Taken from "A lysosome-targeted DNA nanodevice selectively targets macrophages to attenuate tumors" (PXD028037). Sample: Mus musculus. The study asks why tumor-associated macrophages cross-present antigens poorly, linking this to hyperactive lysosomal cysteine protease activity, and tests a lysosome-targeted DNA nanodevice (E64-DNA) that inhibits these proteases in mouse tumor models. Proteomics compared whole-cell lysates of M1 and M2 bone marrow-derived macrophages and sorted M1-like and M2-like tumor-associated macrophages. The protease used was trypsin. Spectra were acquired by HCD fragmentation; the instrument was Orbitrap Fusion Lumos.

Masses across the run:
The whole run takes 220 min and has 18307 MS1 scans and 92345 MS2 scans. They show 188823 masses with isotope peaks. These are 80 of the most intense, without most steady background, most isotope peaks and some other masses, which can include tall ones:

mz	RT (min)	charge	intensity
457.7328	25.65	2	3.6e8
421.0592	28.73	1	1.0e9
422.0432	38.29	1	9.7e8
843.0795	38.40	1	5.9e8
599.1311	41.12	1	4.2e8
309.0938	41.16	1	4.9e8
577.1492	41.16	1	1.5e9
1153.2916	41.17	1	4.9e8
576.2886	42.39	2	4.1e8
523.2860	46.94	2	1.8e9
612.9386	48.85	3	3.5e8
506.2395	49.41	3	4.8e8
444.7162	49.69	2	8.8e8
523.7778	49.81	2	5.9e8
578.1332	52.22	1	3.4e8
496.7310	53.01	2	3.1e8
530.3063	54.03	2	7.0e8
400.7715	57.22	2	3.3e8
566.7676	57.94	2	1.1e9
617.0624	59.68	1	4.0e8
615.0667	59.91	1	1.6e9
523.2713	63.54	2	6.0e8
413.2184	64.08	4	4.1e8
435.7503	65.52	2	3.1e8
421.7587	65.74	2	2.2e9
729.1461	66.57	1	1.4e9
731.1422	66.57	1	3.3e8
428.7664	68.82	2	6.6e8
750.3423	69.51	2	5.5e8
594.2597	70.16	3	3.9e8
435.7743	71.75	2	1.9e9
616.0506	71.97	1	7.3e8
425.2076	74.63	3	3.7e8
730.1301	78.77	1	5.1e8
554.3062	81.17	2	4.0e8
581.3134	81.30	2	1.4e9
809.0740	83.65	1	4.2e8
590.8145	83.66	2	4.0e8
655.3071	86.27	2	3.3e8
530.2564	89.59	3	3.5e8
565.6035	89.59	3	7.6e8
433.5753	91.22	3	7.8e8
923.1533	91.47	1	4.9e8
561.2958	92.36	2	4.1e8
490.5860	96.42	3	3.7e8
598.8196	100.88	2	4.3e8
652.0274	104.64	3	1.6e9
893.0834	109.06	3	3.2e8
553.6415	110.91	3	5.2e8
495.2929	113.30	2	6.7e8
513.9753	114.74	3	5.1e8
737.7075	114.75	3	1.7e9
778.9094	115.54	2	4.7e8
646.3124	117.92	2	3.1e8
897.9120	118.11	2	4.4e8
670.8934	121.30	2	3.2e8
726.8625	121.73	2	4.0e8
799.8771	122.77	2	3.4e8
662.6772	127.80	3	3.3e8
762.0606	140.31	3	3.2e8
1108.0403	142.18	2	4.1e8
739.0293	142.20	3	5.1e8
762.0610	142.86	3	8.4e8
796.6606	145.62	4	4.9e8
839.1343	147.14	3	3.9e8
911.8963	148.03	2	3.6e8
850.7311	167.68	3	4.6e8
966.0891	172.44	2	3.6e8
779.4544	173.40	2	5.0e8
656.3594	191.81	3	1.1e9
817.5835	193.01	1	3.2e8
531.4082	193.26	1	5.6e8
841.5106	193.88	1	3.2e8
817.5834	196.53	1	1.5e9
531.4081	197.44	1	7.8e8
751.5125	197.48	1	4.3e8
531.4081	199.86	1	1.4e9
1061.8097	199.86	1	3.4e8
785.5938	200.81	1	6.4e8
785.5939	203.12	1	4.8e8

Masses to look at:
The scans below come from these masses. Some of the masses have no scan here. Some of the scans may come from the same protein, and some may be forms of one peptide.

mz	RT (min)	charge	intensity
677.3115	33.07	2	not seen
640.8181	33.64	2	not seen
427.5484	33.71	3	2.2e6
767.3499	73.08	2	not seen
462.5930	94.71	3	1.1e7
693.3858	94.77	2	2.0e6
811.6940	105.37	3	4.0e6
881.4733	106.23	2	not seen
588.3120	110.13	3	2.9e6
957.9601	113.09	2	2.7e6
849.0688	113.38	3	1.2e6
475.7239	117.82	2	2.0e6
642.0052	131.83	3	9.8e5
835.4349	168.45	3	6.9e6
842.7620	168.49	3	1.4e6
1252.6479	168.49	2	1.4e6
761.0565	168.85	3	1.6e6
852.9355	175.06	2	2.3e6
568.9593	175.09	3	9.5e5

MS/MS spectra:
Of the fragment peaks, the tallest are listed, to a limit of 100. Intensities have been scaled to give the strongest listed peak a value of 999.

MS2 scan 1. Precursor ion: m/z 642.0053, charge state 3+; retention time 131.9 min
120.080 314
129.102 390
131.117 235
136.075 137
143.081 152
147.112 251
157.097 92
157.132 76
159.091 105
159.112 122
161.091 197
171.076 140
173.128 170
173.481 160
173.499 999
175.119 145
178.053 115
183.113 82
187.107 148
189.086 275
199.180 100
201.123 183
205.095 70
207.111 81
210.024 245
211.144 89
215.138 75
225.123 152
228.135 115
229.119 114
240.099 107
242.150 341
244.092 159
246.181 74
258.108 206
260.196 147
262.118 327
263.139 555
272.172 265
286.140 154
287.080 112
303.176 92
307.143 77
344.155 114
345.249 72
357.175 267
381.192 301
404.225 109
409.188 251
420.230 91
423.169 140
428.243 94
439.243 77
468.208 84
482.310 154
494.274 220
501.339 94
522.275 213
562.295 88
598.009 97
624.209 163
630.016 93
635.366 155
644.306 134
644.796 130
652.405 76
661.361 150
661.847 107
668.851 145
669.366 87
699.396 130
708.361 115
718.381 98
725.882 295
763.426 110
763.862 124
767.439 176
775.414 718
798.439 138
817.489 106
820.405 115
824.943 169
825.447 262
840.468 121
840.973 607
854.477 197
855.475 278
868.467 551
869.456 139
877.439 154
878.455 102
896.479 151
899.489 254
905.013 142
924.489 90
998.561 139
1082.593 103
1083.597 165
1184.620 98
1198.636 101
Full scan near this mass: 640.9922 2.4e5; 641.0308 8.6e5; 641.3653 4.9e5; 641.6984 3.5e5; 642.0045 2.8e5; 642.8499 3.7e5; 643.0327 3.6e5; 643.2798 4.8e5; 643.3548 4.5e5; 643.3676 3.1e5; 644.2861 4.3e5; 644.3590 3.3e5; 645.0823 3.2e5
Annotation:
- y1, 147.112
- y2, 260.196
- y4, 501.339
- y12++, 661.361
- y13++, 725.882
- y14++, 775.414
- y15++, 824.943
- y16++, 868.467
- b2, 189.086
- y1-H2O, 129.102
- b2-H2O, 171.076
- b3-H2O, 258.108
- b4-H2O, 357.175
- a2, 161.091
- y15++ iso1, 825.447
Possible identities: {"STSVVEQGGIQTVDQLIK and a sodium ion in place of a proton (+21.982 Da), position not fixed by the fragments": 0.40}
From: Programmed cell death 6-interacting protein (Pdcd6ip, Q9WU78), if the peptide is right

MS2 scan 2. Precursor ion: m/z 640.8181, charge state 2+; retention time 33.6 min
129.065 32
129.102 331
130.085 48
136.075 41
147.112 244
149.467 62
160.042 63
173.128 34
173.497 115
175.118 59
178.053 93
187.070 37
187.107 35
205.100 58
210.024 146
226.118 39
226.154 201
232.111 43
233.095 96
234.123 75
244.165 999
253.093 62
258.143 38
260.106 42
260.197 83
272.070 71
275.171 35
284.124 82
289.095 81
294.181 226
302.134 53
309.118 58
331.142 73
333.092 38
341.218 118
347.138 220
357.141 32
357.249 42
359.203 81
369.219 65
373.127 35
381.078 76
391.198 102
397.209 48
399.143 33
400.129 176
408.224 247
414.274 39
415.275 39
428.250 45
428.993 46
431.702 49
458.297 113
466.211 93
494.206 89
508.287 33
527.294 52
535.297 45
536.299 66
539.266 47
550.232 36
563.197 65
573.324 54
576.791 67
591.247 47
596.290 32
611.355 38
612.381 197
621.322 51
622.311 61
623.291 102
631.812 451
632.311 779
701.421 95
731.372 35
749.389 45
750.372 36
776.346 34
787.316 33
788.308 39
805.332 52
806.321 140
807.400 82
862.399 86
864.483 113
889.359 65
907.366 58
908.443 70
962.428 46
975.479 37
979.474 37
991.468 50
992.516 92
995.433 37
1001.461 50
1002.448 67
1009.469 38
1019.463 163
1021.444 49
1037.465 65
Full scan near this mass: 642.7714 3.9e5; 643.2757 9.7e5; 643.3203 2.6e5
Annotation:
- y1, 147.112
- y2, 244.165
- y3, 357.249
- y4, 458.297
- y5, 573.324
- y6, 701.421
- y7, 864.483
- y9++, 576.791
- b2, 289.095
- b8, 1037.465
- y1-H2O, 129.102
- y1-NH3, 130.085
- y2-H2O, 226.154
- b2-NH3, 272.070
- b3-H2O, 399.143
- b3-NH3, 400.129
- b4-NH3, 563.197
- b6-H2O, 805.332
- b6-NH3, 806.321
- b7-NH3, 907.366
- b8-H2O, 1019.463
- a8, 1009.469
- p-H2O++, 631.812
- p-NH3++, 632.311
- immonium Y, 136.075
Possible identities: {"QC[+57.0215]QYKDTLPK": 0.99}
From: Programmed cell death 6-interacting protein (Pdcd6ip, Q9WU78)

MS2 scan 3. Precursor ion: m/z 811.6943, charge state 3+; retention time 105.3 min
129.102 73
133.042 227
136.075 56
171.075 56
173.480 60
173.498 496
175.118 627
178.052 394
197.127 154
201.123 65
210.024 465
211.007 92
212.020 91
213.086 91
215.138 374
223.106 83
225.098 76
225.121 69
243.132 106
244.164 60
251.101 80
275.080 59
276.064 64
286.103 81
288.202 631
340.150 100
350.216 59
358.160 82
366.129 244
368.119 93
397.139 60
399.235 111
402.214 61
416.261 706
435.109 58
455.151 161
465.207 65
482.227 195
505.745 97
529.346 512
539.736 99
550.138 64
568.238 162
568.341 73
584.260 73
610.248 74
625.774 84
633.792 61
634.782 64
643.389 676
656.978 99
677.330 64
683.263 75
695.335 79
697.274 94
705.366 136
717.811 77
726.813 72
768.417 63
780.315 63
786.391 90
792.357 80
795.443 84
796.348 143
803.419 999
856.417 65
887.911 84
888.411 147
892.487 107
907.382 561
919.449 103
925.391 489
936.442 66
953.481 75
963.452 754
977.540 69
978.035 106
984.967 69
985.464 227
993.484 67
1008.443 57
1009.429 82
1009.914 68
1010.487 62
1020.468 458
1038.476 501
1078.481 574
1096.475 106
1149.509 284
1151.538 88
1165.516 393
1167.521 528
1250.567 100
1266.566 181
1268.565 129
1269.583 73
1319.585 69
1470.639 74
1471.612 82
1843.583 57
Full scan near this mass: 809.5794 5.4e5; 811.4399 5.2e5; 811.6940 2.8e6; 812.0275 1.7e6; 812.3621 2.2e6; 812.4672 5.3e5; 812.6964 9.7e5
Annotation:
- y1, 175.118
- y2, 288.202
- y3, 416.261
- y4, 529.346
- y5, 643.389
- y6, 803.419
- y6++, 402.214
- y7, 963.452
- y7++, 482.227
- y8, 1078.481
- y8++, 539.736
- y9, 1165.516
- y10, 1266.566
- y10++, 633.792
- b2, 243.132
- b3, 358.160
- b6, 695.335
- b8, 925.391
- b9, 1038.476
- b10, 1167.521
- b10++, 584.260
- b11, 1268.565
- b11++, 634.782
- b13, 1470.639
- b17++, 1009.429
- y3-NH3, 399.235
- y6-NH3, 786.391
- b2-H2O, 225.121
- b3-H2O, 340.150
- b6-H2O, 677.330
- b7-H2O, 792.357
- b8-H2O, 907.382
- b9-H2O, 1020.468
- b10-H2O, 1149.509
- b11-H2O, 1250.567
- b11-H2O++, 625.774
- b13-H2O++, 726.813
- a2, 215.138
- int(LS), 201.123
- int(SH), 225.098
- int(C[+57.0215]N), 275.080
- int(DC[+57.0215]), 276.064
- int(HDD), 368.119
- int(C[+57.0215]C[+57.0215]N), 435.109
- int(SHDD), 455.151
- int(DC[+57.0215]C[+57.0215]N), 550.138
- immonium C(cam), 133.042
Possible identities: {"ELDLSHDDIETSDC[+57.0215]C[+57.0215]NLQLR": 0.99}
From: CD180 antigen (Cd180, Q62192)

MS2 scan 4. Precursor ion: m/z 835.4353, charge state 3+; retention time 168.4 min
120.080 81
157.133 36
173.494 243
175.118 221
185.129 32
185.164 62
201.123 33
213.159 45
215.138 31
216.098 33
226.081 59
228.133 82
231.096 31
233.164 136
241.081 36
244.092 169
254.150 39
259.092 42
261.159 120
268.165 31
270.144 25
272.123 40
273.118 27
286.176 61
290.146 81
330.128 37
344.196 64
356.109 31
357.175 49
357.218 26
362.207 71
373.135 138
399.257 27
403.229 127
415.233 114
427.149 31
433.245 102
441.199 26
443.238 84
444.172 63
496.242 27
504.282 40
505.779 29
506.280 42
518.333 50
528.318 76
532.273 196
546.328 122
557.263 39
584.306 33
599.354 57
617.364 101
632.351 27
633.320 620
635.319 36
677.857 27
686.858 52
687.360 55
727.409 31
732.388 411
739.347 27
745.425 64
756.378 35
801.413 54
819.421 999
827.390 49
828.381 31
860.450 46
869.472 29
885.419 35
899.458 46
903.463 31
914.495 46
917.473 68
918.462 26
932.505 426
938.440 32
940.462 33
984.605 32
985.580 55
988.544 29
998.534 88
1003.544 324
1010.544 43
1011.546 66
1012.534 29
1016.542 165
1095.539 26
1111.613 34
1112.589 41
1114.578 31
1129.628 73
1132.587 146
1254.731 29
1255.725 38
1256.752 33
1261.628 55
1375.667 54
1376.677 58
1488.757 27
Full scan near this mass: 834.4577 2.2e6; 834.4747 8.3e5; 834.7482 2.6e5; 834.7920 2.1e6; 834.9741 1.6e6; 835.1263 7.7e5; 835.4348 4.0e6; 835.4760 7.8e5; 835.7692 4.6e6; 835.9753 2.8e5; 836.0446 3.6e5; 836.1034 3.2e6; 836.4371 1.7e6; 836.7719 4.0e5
Annotation:
- y1, 175.118
- y2, 290.146
- y3, 403.229
- y4, 532.273
- y5, 633.320
- y6, 732.388
- y7, 819.421
- y8, 932.505
- y9, 1003.544
- y10, 1132.587
- y11, 1261.628
- y12, 1375.667
- y13, 1488.757
- b2, 261.159
- b3, 362.207
- b4, 433.245
- b5, 546.328
- b6, 617.364
- b7, 745.425
- b8, 860.450
- b9, 917.473
- b10, 1016.542
- b11, 1129.628
- y2-NH3, 273.118
- y7-H2O, 801.413
- y8-H2O, 914.495
- y10-H2O, 1114.578
- b3-H2O, 344.196
- b4-H2O, 415.233
- b5-H2O, 528.318
- b6-H2O, 599.354
- b7-H2O, 727.409
- b9-H2O, 899.458
- b10-H2O, 998.534
- b11-H2O, 1111.613
- b11-NH3, 1112.589
- a2, 233.164
- a5, 518.333
- a10, 988.544
- int(AL-CO), 157.133
- int(AL), 185.129
- int(VI-CO), 185.164
- int(LS), 201.123
- int(VI), 213.159
- int(LT), 215.138
- int(QD-CO), 216.098
- int(IN), 228.133
- int(TE), 231.096
- int(EE-H2O), 241.081
- int(QD), 244.092
- int(EE), 259.092
- int(LTA-H2O), 268.165
- int(DGV), 272.123
- int(LTA), 286.176
- int(EEA), 330.128
- int(INE), 357.175
- int(NEE), 373.135
- int(LTAL), 399.257
- int(NEEA), 444.172
- immonium F, 120.080
- y12 iso1, 1376.677
Possible identities: {"FLTALAQDGVINEEALSVTELDR": 0.99}
From: Programmed cell death 6-interacting protein (Pdcd6ip, Q9WU78)

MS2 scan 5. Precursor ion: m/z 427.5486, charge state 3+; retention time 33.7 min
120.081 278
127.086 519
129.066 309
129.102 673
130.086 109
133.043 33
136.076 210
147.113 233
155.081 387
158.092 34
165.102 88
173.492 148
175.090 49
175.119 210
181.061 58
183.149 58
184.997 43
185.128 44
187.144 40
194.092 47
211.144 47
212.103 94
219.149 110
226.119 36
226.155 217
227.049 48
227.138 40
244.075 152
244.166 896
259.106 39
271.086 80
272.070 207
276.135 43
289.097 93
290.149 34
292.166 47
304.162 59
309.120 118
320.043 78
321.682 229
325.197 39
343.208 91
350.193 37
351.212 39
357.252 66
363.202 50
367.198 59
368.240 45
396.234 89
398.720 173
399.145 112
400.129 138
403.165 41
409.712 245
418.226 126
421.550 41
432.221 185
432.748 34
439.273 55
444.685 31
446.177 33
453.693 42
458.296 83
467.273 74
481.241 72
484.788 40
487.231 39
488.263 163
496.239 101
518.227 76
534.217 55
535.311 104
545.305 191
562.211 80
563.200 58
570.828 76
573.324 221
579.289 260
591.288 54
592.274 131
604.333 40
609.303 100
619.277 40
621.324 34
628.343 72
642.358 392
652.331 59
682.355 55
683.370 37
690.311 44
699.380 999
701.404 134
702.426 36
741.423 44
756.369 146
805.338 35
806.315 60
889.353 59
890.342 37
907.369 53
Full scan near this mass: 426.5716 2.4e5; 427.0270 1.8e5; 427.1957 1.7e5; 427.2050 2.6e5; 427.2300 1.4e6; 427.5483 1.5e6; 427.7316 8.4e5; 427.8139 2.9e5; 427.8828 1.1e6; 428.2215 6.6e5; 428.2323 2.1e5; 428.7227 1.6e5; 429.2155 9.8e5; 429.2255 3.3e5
Same neutral mass as scan 2, in a different charge state and at about the same time. The peaks in common include scan 2's b2, y1, y2, y3, y4 and y5.
Annotation:
- y1, 147.113
- y2, 244.166
- y3, 357.252
- y4, 458.296
- y5, 573.324
- y6++, 351.212
- y7++, 432.748
- b2, 289.097
- y1-H2O, 129.102
- y1-NH3, 130.086
- y2-H2O, 226.155
- y2-NH3, 227.138
- y8-NH3++, 488.263
- b2-H2O, 271.086
- b2-NH3, 272.070
- b3-H2O, 399.145
- b3-NH3, 400.129
- b4-H2O, 562.211
- b4-NH3, 563.200
- b5-H2O, 690.311
- b6-H2O, 805.338
- b6-NH3, 806.315
- b6-H2O++, 403.165
- b7-NH3, 907.369
- b7-H2O++, 453.693
- p-H2O+++, 421.550
- immonium C(cam), 133.043
- immonium Y, 136.076
Possible identities: {"QC[+57.0215]QYKDTLPK": 0.99}
From: Programmed cell death 6-interacting protein (Pdcd6ip, Q9WU78)
Likely co-fragmented peptide: VFQNYGK [z=2] - y3 367.198, y4 481.241, y5 609.303, y6 756.369

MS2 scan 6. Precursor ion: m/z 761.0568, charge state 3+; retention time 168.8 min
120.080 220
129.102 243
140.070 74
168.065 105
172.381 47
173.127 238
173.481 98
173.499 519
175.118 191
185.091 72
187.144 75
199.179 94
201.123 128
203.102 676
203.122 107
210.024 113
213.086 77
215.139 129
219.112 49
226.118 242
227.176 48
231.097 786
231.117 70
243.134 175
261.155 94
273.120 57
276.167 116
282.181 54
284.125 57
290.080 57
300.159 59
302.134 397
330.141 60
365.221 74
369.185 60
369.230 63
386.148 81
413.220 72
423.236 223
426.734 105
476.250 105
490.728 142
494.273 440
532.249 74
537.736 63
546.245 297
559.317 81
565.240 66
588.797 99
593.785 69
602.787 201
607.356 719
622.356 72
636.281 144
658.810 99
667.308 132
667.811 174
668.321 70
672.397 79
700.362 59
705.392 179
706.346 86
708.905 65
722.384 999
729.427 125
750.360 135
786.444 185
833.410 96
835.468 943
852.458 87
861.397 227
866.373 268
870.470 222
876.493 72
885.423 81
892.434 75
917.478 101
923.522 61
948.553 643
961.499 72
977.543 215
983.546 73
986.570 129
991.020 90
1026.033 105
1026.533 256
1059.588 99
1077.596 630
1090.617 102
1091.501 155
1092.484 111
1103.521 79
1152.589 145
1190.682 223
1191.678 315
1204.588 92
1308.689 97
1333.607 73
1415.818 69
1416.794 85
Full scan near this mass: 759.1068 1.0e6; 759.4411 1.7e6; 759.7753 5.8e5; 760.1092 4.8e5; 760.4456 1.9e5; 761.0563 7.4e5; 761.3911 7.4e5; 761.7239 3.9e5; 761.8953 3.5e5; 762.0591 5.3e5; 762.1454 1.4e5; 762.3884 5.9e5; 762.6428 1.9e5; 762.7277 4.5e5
Annotation:
- y1, 175.118
- y2, 276.167
- y3, 423.236
- y4, 494.273
- y5, 607.356
- y6, 722.384
- y7, 835.468
- y8, 948.553
- y9, 1077.596
- y10, 1190.682
- y17++, 1026.033
- b2, 231.097
- b3, 302.134
- b6, 706.346
- b7, 866.373
- b9++, 546.245
- b10++, 602.787
- b11, 1333.607
- b11++, 667.308
- y9-H2O, 1059.588
- b2-H2O, 213.086
- b3-H2O, 284.125
- b9-NH3++, 537.736
- b10-H2O++, 593.785
- a2, 203.102
- int(LL-CO), 199.179
- int(LE-CO), 215.139
- int(AF), 219.112
- int(PQ), 226.118
- int(LL), 227.176
- int(LE), 243.134
- int(EC[+57.0215]), 290.080
- int(C[+57.0215]PQ), 386.148
- int(EAFK), 476.250
- int(FKEC[+57.0215]), 565.240
- immonium F, 120.080
- b11++ iso1, 667.811
- y10 iso1, 1191.678
Possible identities: {"TEAFKEC[+57.0215]PQLELLDLAFTR": 0.99}
From: CD180 antigen (Cd180, Q62192)

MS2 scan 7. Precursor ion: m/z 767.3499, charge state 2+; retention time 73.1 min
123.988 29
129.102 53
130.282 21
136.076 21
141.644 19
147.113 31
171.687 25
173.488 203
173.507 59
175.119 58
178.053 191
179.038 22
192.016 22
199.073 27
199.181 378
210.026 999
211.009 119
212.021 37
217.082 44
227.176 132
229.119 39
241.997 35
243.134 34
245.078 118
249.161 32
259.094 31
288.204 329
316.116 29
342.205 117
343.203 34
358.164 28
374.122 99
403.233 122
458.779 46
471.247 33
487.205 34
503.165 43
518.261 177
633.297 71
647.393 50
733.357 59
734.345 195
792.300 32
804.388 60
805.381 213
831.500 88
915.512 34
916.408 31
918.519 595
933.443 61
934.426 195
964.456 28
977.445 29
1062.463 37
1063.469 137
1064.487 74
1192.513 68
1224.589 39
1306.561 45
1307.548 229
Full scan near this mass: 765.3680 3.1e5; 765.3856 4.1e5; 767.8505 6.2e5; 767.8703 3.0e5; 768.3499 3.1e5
Annotation:
- y1, 175.119
- y2, 288.204
- y3, 403.233
- y4, 518.261
- y5, 633.297
- y6, 734.345
- y7, 805.381
- y8, 934.426
- y9, 1063.469
- y10, 1192.513
- y11, 1307.548
- b2, 227.176
- b3, 342.205
- b4, 471.247
- y8-H2O, 916.408
- a2, 199.181
- int(LDE), 358.164
- int(DEE), 374.122
- int(LDEE), 487.205
- int(DEEE), 503.165
Possible identities: {"LLDEEEATDN[+0.9840]DLR": 0.99}
From: Programmed cell death 6-interacting protein (Pdcd6ip, Q9WU78)

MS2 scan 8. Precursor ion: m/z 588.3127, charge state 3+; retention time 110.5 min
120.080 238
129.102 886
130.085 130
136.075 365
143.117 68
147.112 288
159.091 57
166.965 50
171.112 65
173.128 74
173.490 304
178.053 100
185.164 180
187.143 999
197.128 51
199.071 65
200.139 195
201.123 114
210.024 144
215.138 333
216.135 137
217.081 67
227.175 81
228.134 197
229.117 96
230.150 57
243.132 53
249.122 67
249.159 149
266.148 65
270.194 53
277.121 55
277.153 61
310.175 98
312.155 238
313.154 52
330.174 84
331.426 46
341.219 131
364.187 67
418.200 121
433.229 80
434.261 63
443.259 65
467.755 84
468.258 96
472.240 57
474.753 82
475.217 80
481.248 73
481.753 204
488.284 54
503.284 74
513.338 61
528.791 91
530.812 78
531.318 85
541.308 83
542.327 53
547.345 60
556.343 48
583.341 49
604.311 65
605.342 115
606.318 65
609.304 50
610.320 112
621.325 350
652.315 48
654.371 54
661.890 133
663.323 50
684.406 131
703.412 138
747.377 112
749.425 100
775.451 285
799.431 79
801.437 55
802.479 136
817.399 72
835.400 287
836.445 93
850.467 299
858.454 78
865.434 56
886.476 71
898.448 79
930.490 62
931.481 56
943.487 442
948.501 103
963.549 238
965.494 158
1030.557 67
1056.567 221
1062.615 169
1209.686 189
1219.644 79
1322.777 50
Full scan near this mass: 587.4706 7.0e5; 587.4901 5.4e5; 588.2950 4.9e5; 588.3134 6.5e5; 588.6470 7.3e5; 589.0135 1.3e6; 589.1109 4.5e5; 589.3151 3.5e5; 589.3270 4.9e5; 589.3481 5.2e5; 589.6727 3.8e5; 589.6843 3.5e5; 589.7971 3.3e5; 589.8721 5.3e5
Annotation:
- y1, 147.112
- y4, 434.261
- y5, 547.345
- y6, 684.406
- y7, 799.431
- y8, 886.476
- y9, 943.487
- y9++, 472.240
- y10, 1056.567
- y10++, 528.791
- y11, 1219.644
- y11++, 610.320
- b2, 215.138
- y1-H2O, 129.102
- y1-NH3, 130.085
- b2-H2O, 197.128
- a2, 187.143
- int(SLY), 364.187
- immonium Y, 136.075
Possible identities: {"TLESLYLGSN[+0.9840]HISSIK": 0.99}
From: CD180 antigen (Cd180, Q62192)

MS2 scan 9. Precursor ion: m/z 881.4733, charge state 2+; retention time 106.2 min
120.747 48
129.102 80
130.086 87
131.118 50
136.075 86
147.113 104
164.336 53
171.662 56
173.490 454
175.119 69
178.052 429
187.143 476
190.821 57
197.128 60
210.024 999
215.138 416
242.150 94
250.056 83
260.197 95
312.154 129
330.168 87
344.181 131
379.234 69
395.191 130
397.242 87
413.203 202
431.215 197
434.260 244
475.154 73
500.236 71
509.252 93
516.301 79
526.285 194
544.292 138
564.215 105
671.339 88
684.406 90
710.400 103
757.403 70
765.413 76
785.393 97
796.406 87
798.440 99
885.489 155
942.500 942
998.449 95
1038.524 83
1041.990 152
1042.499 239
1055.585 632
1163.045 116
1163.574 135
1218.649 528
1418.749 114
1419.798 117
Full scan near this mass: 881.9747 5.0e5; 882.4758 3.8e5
Against scan 8, this peptide measures about 0.98 Da lighter. The peaks in common include that scan's b2, y1, y4 and y6. Moved by the same mass: scan 8's y7 to 798.440, y8 to 885.489, y9 to 942.500, y10 to 1055.585, y11 to 1218.649.
Annotation:
- y1, 147.113
- y2, 260.197
- y4, 434.260
- y6, 684.406
- y7, 798.440
- y8, 885.489
- y9, 942.500
- y10, 1055.585
- y11, 1218.649
- y13, 1418.749
- b2, 215.138
- b3, 344.181
- b4, 431.215
- b5, 544.292
- y1-H2O, 129.102
- y1-NH3, 130.086
- y14-H2O++, 765.413
- b2-H2O, 197.128
- b4-H2O, 413.203
- b5-H2O, 526.285
- a2, 187.143
- a5, 516.301
- int(LES-H2O), 312.154
- int(LES), 330.168
- immonium Y, 136.075
Possible identities: {"TLESLYLGSNHISSIK": 0.99}
From: CD180 antigen (Cd180, Q62192)

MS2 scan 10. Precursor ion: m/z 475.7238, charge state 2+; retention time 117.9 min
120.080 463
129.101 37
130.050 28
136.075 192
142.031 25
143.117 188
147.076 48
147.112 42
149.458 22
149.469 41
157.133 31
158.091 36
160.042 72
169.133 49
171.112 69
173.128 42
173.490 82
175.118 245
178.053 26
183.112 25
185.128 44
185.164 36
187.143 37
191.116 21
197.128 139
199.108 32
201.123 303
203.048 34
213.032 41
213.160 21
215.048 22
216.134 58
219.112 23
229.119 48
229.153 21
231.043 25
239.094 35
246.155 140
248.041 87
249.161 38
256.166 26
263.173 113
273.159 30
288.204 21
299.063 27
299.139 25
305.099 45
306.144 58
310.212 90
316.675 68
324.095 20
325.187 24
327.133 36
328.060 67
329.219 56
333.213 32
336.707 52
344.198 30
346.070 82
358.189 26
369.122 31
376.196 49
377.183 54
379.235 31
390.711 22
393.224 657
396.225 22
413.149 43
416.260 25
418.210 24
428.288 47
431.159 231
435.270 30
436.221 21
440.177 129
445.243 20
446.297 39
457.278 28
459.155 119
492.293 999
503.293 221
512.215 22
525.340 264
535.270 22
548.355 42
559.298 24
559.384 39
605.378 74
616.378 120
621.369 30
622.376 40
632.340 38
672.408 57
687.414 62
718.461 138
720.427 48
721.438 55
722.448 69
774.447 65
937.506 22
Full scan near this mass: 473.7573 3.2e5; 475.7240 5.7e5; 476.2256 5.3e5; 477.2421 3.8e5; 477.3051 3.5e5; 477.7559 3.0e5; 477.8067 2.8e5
Annotation:
- y1, 175.118
- y2, 246.155
- y3, 393.224
- y4, 492.293
- y5, 605.378
- b2, 231.043
- b3, 346.070
- b4, 459.155
- y1-NH3, 158.091
- y3-NH3, 376.196
- b2-H2O, 213.032
- b3-H2O, 328.060
- a2, 203.048
- a4, 431.159
- immonium F, 120.080
Possible identities: {"C[+39.9949]SDIVFAR": 0.75}
From: Programmed cell death 6-interacting protein (Pdcd6ip, Q9WU78), if the peptide is right

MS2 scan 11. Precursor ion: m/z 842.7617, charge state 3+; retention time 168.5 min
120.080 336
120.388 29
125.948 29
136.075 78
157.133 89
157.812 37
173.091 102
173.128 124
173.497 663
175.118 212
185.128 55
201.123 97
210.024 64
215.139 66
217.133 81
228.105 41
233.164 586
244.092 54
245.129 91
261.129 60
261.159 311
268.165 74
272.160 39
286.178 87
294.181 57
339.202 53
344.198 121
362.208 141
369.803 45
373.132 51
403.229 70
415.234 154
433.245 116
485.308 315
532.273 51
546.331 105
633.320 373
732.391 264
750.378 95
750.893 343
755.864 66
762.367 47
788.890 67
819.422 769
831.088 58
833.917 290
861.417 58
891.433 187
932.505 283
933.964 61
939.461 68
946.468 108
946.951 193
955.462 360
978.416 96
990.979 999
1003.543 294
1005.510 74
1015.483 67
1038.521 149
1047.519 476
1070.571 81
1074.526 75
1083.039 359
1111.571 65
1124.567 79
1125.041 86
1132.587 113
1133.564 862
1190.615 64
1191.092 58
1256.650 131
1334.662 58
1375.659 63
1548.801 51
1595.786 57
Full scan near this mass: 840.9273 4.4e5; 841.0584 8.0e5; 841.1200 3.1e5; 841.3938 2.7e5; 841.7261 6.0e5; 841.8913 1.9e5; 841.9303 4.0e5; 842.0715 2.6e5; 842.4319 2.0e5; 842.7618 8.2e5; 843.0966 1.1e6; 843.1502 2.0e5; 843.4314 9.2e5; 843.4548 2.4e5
Relative to scan 4, the neutral mass is about 21.98 Da heavier. The peaks in common include that scan's y4, y5, y6, y7, y8, y9, y10 and y12. Shifted by that mass: that scan's b9 to 939.461, b10 to 1038.521.
Annotation:
- y1, 175.118
- y3, 403.229
- y4, 532.273
- y5, 633.320
- y6, 732.391
- y7, 819.422
- y8, 932.505
- y9, 1003.543
- y10, 1132.587
- y12, 1375.659
- y16++, 891.433
- y17++, 955.462
- y18++, 990.979
- y19++, 1047.519
- y20++, 1083.039
- y21++, 1133.564
- b2, 261.159
- b3, 362.208
- b4, 433.245
- b5, 546.331
- b9, 939.461
- b10, 1038.521
- y17-NH3++, 946.951
- y20-NH3++, 1074.526
- y21-H2O++, 1124.567
- y21-NH3++, 1125.041
- b3-H2O, 344.198
- b4-H2O, 415.234
- a2, 233.164
- int(AL-CO), 157.133
- int(TA), 173.091
- int(LS-CO), 173.128
- int(AL), 185.128
- int(LS), 201.123
- int(LT), 215.139
- int(NE), 244.092
- int(LTA-H2O), 268.165
- int(ALS), 272.160
- int(LTA), 286.178
- immonium F, 120.080
Possible identities: {"FLTALAQDGVINEEALSVTELDR and a sodium ion in place of a proton (+21.982 Da), position not fixed by the fragments": 0.90}
From: Programmed cell death 6-interacting protein (Pdcd6ip, Q9WU78)

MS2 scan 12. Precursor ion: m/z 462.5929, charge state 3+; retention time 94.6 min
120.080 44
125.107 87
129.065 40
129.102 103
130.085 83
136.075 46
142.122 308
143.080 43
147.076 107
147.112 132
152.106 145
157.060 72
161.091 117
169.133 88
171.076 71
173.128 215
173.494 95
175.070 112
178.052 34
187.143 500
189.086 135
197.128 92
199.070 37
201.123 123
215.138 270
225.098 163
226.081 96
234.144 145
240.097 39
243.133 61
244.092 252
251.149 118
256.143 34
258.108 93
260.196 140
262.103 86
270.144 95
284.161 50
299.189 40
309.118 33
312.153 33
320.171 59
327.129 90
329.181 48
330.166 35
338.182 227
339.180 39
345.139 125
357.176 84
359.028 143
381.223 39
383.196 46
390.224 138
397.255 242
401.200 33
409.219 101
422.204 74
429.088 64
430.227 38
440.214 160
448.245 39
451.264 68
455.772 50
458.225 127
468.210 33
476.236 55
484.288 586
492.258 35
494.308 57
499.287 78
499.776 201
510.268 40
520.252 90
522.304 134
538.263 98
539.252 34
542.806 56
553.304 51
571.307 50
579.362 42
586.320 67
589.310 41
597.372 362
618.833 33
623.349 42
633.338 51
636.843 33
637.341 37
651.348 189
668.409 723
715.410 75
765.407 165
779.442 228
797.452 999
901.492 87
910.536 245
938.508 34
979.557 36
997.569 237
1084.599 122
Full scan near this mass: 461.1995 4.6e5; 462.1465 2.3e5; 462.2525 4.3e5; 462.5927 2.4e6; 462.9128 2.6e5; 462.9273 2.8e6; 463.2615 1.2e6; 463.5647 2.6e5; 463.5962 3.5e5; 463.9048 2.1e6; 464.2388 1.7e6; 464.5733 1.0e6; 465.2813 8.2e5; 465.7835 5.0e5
Annotation:
- y1, 147.112
- y2, 260.196
- y3, 397.255
- y4, 484.288
- y5, 597.372
- y5++, 299.189
- y6, 668.409
- y7, 797.452
- y8, 910.536
- y8++, 455.772
- y9, 997.569
- y9++, 499.287
- y10, 1084.599
- y10++, 542.806
- y11++, 586.320
- y12++, 636.843
- b2, 215.138
- b5, 476.236
- y1-H2O, 129.102
- y1-NH3, 130.085
- y5-H2O, 579.362
- y7-H2O, 779.442
- y7-H2O++, 390.224
- y9-H2O, 979.557
- b2-H2O, 197.128
- b3-H2O, 284.161
- b5-H2O, 458.225
- b6-H2O, 571.307
- a2, 187.143
- int(SS-CO), 147.076
- int(SS-H2O), 157.060
- int(TS-CO), 161.091
- int(TS-H2O), 171.076
- int(SI-CO), 173.128
- int(SS), 175.070
- int(TS), 189.086
- int(SI), 201.123
- int(SH), 225.098
- int(IE), 243.133
- int(SSS-H2O), 244.092
- int(HL), 251.149
- int(SSS), 262.103
- int(SIE-H2O), 312.153
- int(LSH-H2O), 320.171
- int(SIE), 330.166
- int(LSH), 338.182
- int(SIEA), 401.200
- int(ALSH), 409.219
- int(LSHL), 451.264
- y12++ iso1, 637.341
Possible identities: {"LTSSSIEALSHLK": 0.99}
From: CD180 antigen (Cd180, Q62192)

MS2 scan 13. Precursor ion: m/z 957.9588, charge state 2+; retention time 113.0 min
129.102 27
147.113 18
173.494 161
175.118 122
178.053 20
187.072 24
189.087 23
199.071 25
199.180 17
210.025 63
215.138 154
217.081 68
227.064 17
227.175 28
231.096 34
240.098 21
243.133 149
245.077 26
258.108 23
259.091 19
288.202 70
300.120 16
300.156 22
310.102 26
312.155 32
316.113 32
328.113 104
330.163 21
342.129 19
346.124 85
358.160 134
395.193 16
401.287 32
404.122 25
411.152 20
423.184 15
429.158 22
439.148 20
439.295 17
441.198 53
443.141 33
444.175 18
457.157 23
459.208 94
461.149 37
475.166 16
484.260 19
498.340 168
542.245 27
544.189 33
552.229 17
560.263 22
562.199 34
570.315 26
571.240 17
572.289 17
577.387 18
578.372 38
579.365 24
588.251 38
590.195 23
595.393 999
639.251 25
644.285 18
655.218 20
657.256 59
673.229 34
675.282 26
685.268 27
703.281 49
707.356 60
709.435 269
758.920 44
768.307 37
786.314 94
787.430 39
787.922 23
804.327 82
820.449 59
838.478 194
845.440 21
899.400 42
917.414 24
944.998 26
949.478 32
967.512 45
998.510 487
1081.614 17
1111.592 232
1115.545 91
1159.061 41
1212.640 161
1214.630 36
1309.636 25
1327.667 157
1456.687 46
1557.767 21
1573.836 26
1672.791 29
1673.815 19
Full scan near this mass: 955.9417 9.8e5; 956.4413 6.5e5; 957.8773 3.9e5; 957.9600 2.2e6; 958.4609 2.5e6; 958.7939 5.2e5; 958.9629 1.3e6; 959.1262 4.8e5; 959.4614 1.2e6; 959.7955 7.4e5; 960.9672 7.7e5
Annotation:
- y1, 175.118
- y2, 288.202
- y3, 401.287
- y4, 498.340
- y5, 595.393
- y6, 709.435
- y7, 838.478
- y8, 998.510
- y9, 1111.592
- y10, 1212.640
- y11, 1327.667
- y13, 1557.767
- y14, 1672.791
- b2, 243.133
- b3, 358.160
- b4, 459.208
- b5, 588.251
- b6, 703.281
- b7, 804.327
- b8, 917.414
- y5-NH3, 578.372
- b4-H2O, 441.198
- b6-H2O, 685.268
- b7-H2O, 786.314
- b8-H2O, 899.400
- a2, 215.138
- a3, 330.163
- a6, 675.282
- int(DT-CO), 189.087
- int(DT-H2O), 199.071
- int(LL-CO), 199.180
- int(DT), 217.081
- int(ED-H2O), 227.064
- int(LL), 227.175
- int(TE), 231.096
- int(ED), 245.077
- int(EDT-H2O), 328.113
- int(EDT), 346.124
- int(C[+57.0215]EN), 404.122
- int(DTED), 461.149
- int(EDTE), 475.166
Possible identities: {"LEDTEDTLC[+57.0215]ENPPLLR": 0.99}
From: CD180 antigen (Cd180, Q62192)
Likely co-fragmented peptide: IGEEQSPEDAEDGPPELLFIHGGHTAK [z=3] - y1 147.113, b3 300.156, b6 644.285, y7 707.356, y9 967.512

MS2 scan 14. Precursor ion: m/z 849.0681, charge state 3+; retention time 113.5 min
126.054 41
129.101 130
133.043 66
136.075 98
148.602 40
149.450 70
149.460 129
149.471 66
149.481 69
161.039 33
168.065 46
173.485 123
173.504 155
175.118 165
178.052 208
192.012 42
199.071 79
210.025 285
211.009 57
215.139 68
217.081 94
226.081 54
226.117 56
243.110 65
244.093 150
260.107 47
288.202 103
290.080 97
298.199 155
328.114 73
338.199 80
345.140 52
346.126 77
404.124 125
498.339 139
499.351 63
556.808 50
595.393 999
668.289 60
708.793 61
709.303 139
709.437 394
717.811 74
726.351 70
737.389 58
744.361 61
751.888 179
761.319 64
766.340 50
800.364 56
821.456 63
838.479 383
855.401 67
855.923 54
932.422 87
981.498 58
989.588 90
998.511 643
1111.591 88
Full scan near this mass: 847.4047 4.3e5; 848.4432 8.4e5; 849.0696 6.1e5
Compared with scan 13, the neutral mass is about 630.28 Da heavier. Shared peaks include that scan's y1, y2, y4, y5, y6, y7, y8 and y9.
Annotation:
- y1, 175.118
- y2, 288.202
- y4, 498.339
- y5, 595.393
- y5++, 298.199
- y6, 709.437
- y7, 838.479
- y8, 998.511
- y9, 1111.591
- b2, 244.093
- b6, 744.361
- b12++, 717.811
- y7-NH3, 821.456
- b2-H2O, 226.081
- b6-H2O, 726.351
- b7-H2O, 855.401
- b12-H2O++, 708.793
- int(DT-H2O), 199.071
- int(TL), 215.139
- int(DT), 217.081
- int(MQ), 260.107
- int(C[+57.0215]E), 290.080
- int(EDT-H2O), 328.114
- int(EDT), 346.126
- int(C[+57.0215]EN), 404.124
- immonium C(cam), 133.043
Possible identities: {"ENMQKLEDTEDTLC[+57.0215]ENPPLLR": 0.99}
From: CD180 antigen (Cd180, Q62192)

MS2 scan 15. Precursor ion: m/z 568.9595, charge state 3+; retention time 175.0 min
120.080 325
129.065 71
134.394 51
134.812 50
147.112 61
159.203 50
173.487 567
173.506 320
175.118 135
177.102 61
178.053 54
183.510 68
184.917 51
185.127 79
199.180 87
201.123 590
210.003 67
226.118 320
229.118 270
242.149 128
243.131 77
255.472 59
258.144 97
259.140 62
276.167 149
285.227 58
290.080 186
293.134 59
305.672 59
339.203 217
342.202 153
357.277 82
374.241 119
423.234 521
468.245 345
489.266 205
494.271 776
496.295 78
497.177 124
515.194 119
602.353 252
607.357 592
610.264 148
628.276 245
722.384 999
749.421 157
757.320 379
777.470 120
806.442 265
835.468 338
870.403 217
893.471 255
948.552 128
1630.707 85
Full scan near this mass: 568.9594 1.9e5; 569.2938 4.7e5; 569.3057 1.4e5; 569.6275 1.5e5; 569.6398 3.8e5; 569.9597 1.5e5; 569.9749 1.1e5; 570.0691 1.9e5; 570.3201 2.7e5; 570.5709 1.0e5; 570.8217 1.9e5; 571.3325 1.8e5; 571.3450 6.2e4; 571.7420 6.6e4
Compared with scan 6, this peptide measures about 576.29 Da lighter. The peaks in common include scan 6's y1, y2, y3, y4, y5, y6, y7 and y8. Shifted by that mass: scan 6's b7 to 290.080 (b2 here), b11 to 757.320 (b6 here).
Annotation:
- y1, 175.118
- y2, 276.167
- y3, 423.234
- y4, 494.271
- y5, 607.357
- y6, 722.384
- y7, 835.468
- y8, 948.552
- b2, 290.080
- b4, 515.194
- b5, 628.276
- b6, 757.320
- b7, 870.403
- y2-NH3, 259.140
- b4-H2O, 497.177
- b5-H2O, 610.264
- int(LA), 185.127
- int(LD-CO), 201.123
- int(PQ), 226.118
- int(LD), 229.118
- int(QL), 242.149
- int(PQL), 339.203
- int(LLD), 342.202
- int(PQLE), 468.245
- immonium F, 120.080
Possible identities: {"EC[+57.0215]PQLELLDLAFTR": 0.99}
From: CD180 antigen (Cd180, Q62192)

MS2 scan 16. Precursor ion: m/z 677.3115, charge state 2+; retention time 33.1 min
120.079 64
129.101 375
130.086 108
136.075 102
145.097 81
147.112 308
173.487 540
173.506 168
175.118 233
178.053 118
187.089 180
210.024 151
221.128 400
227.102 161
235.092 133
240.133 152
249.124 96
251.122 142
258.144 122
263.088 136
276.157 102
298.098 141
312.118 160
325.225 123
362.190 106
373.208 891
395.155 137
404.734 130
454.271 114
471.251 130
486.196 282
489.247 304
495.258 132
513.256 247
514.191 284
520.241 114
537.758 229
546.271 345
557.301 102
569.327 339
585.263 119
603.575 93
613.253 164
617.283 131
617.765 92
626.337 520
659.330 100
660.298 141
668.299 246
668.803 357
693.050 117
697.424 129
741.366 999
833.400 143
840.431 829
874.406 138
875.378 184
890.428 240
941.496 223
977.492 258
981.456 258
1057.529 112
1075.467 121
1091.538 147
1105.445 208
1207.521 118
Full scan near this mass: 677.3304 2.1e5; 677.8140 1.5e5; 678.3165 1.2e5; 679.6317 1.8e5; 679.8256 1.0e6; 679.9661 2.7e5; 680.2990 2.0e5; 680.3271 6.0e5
Annotation:
- y1, 175.118
- y4, 513.256
- y5, 626.337
- y6, 741.366
- y7, 840.431
- y8, 977.492
- y8++, 489.247
- y9, 1091.538
- y9++, 546.271
- b2, 263.088
- b4, 514.191
- b5, 613.253
- y9-NH3++, 537.758
- a2, 235.092
- a4, 486.196
- a5, 585.263
- p-H2O++, 668.299
- p-NH3++, 668.803
Possible identities: {"MMNHVDLSHNR": 0.99}
From: CD180 antigen (Cd180, Q62192)

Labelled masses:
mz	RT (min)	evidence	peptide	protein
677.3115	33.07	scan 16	MMNHVDLSHNR	Cd180
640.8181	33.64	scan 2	QC[+57.0215]QYKDTLPK	Pdcd6ip
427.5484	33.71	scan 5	QC[+57.0215]QYKDTLPK	Pdcd6ip
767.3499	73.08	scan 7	LLDEEEATDN[+0.9840]DLR	Pdcd6ip
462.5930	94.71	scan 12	LTSSSIEALSHLK	Cd180
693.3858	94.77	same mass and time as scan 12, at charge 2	LTSSSIEALSHLK	Cd180
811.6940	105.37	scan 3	ELDLSHDDIETSDC[+57.0215]C[+57.0215]NLQLR	Cd180
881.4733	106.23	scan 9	TLESLYLGSNHISSIK	Cd180
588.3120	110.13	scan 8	TLESLYLGSN[+0.9840]HISSIK	Cd180
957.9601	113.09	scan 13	LEDTEDTLC[+57.0215]ENPPLLR	Cd180
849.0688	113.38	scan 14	ENMQKLEDTEDTLC[+57.0215]ENPPLLR	Cd180
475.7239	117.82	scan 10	C[+39.9949]SDIVFAR (uncertain)	Pdcd6ip, if the peptide is right
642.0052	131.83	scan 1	STSVVEQGGIQTVDQLIK plus a sodium ion in place of a proton (+21.982 Da), site not determined (only a guess)	Pdcd6ip, if the peptide is right
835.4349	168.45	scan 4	FLTALAQDGVINEEALSVTELDR	Pdcd6ip
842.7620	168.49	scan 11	FLTALAQDGVINEEALSVTELDR + a sodium ion in place of a proton (+21.982 Da) (site open)	Pdcd6ip
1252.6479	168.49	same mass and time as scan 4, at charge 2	FLTALAQDGVINEEALSVTELDR	Pdcd6ip
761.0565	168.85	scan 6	TEAFKEC[+57.0215]PQLELLDLAFTR	Cd180
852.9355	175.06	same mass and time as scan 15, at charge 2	EC[+57.0215]PQLELLDLAFTR	Cd180
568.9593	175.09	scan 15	EC[+57.0215]PQLELLDLAFTR	Cd180

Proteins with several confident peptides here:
- Scans 2, 4, 5, 7 and 11: 3 peptides of Programmed cell death 6-interacting protein (Pdcd6ip, Q9WU78). These scans cover residues 230-239, 457-469 and 584-606 of its 869 residues. Scans 1 and 10 may belong here too.
- Scans 3, 6, 8, 9, 12, 13, 14, 15 and 16: 8 peptides of CD180 antigen (Cd180, Q62192). These scans cover residues 150-165, 374-393, 413-431, 521-544 and 594-614 of its 661 residues.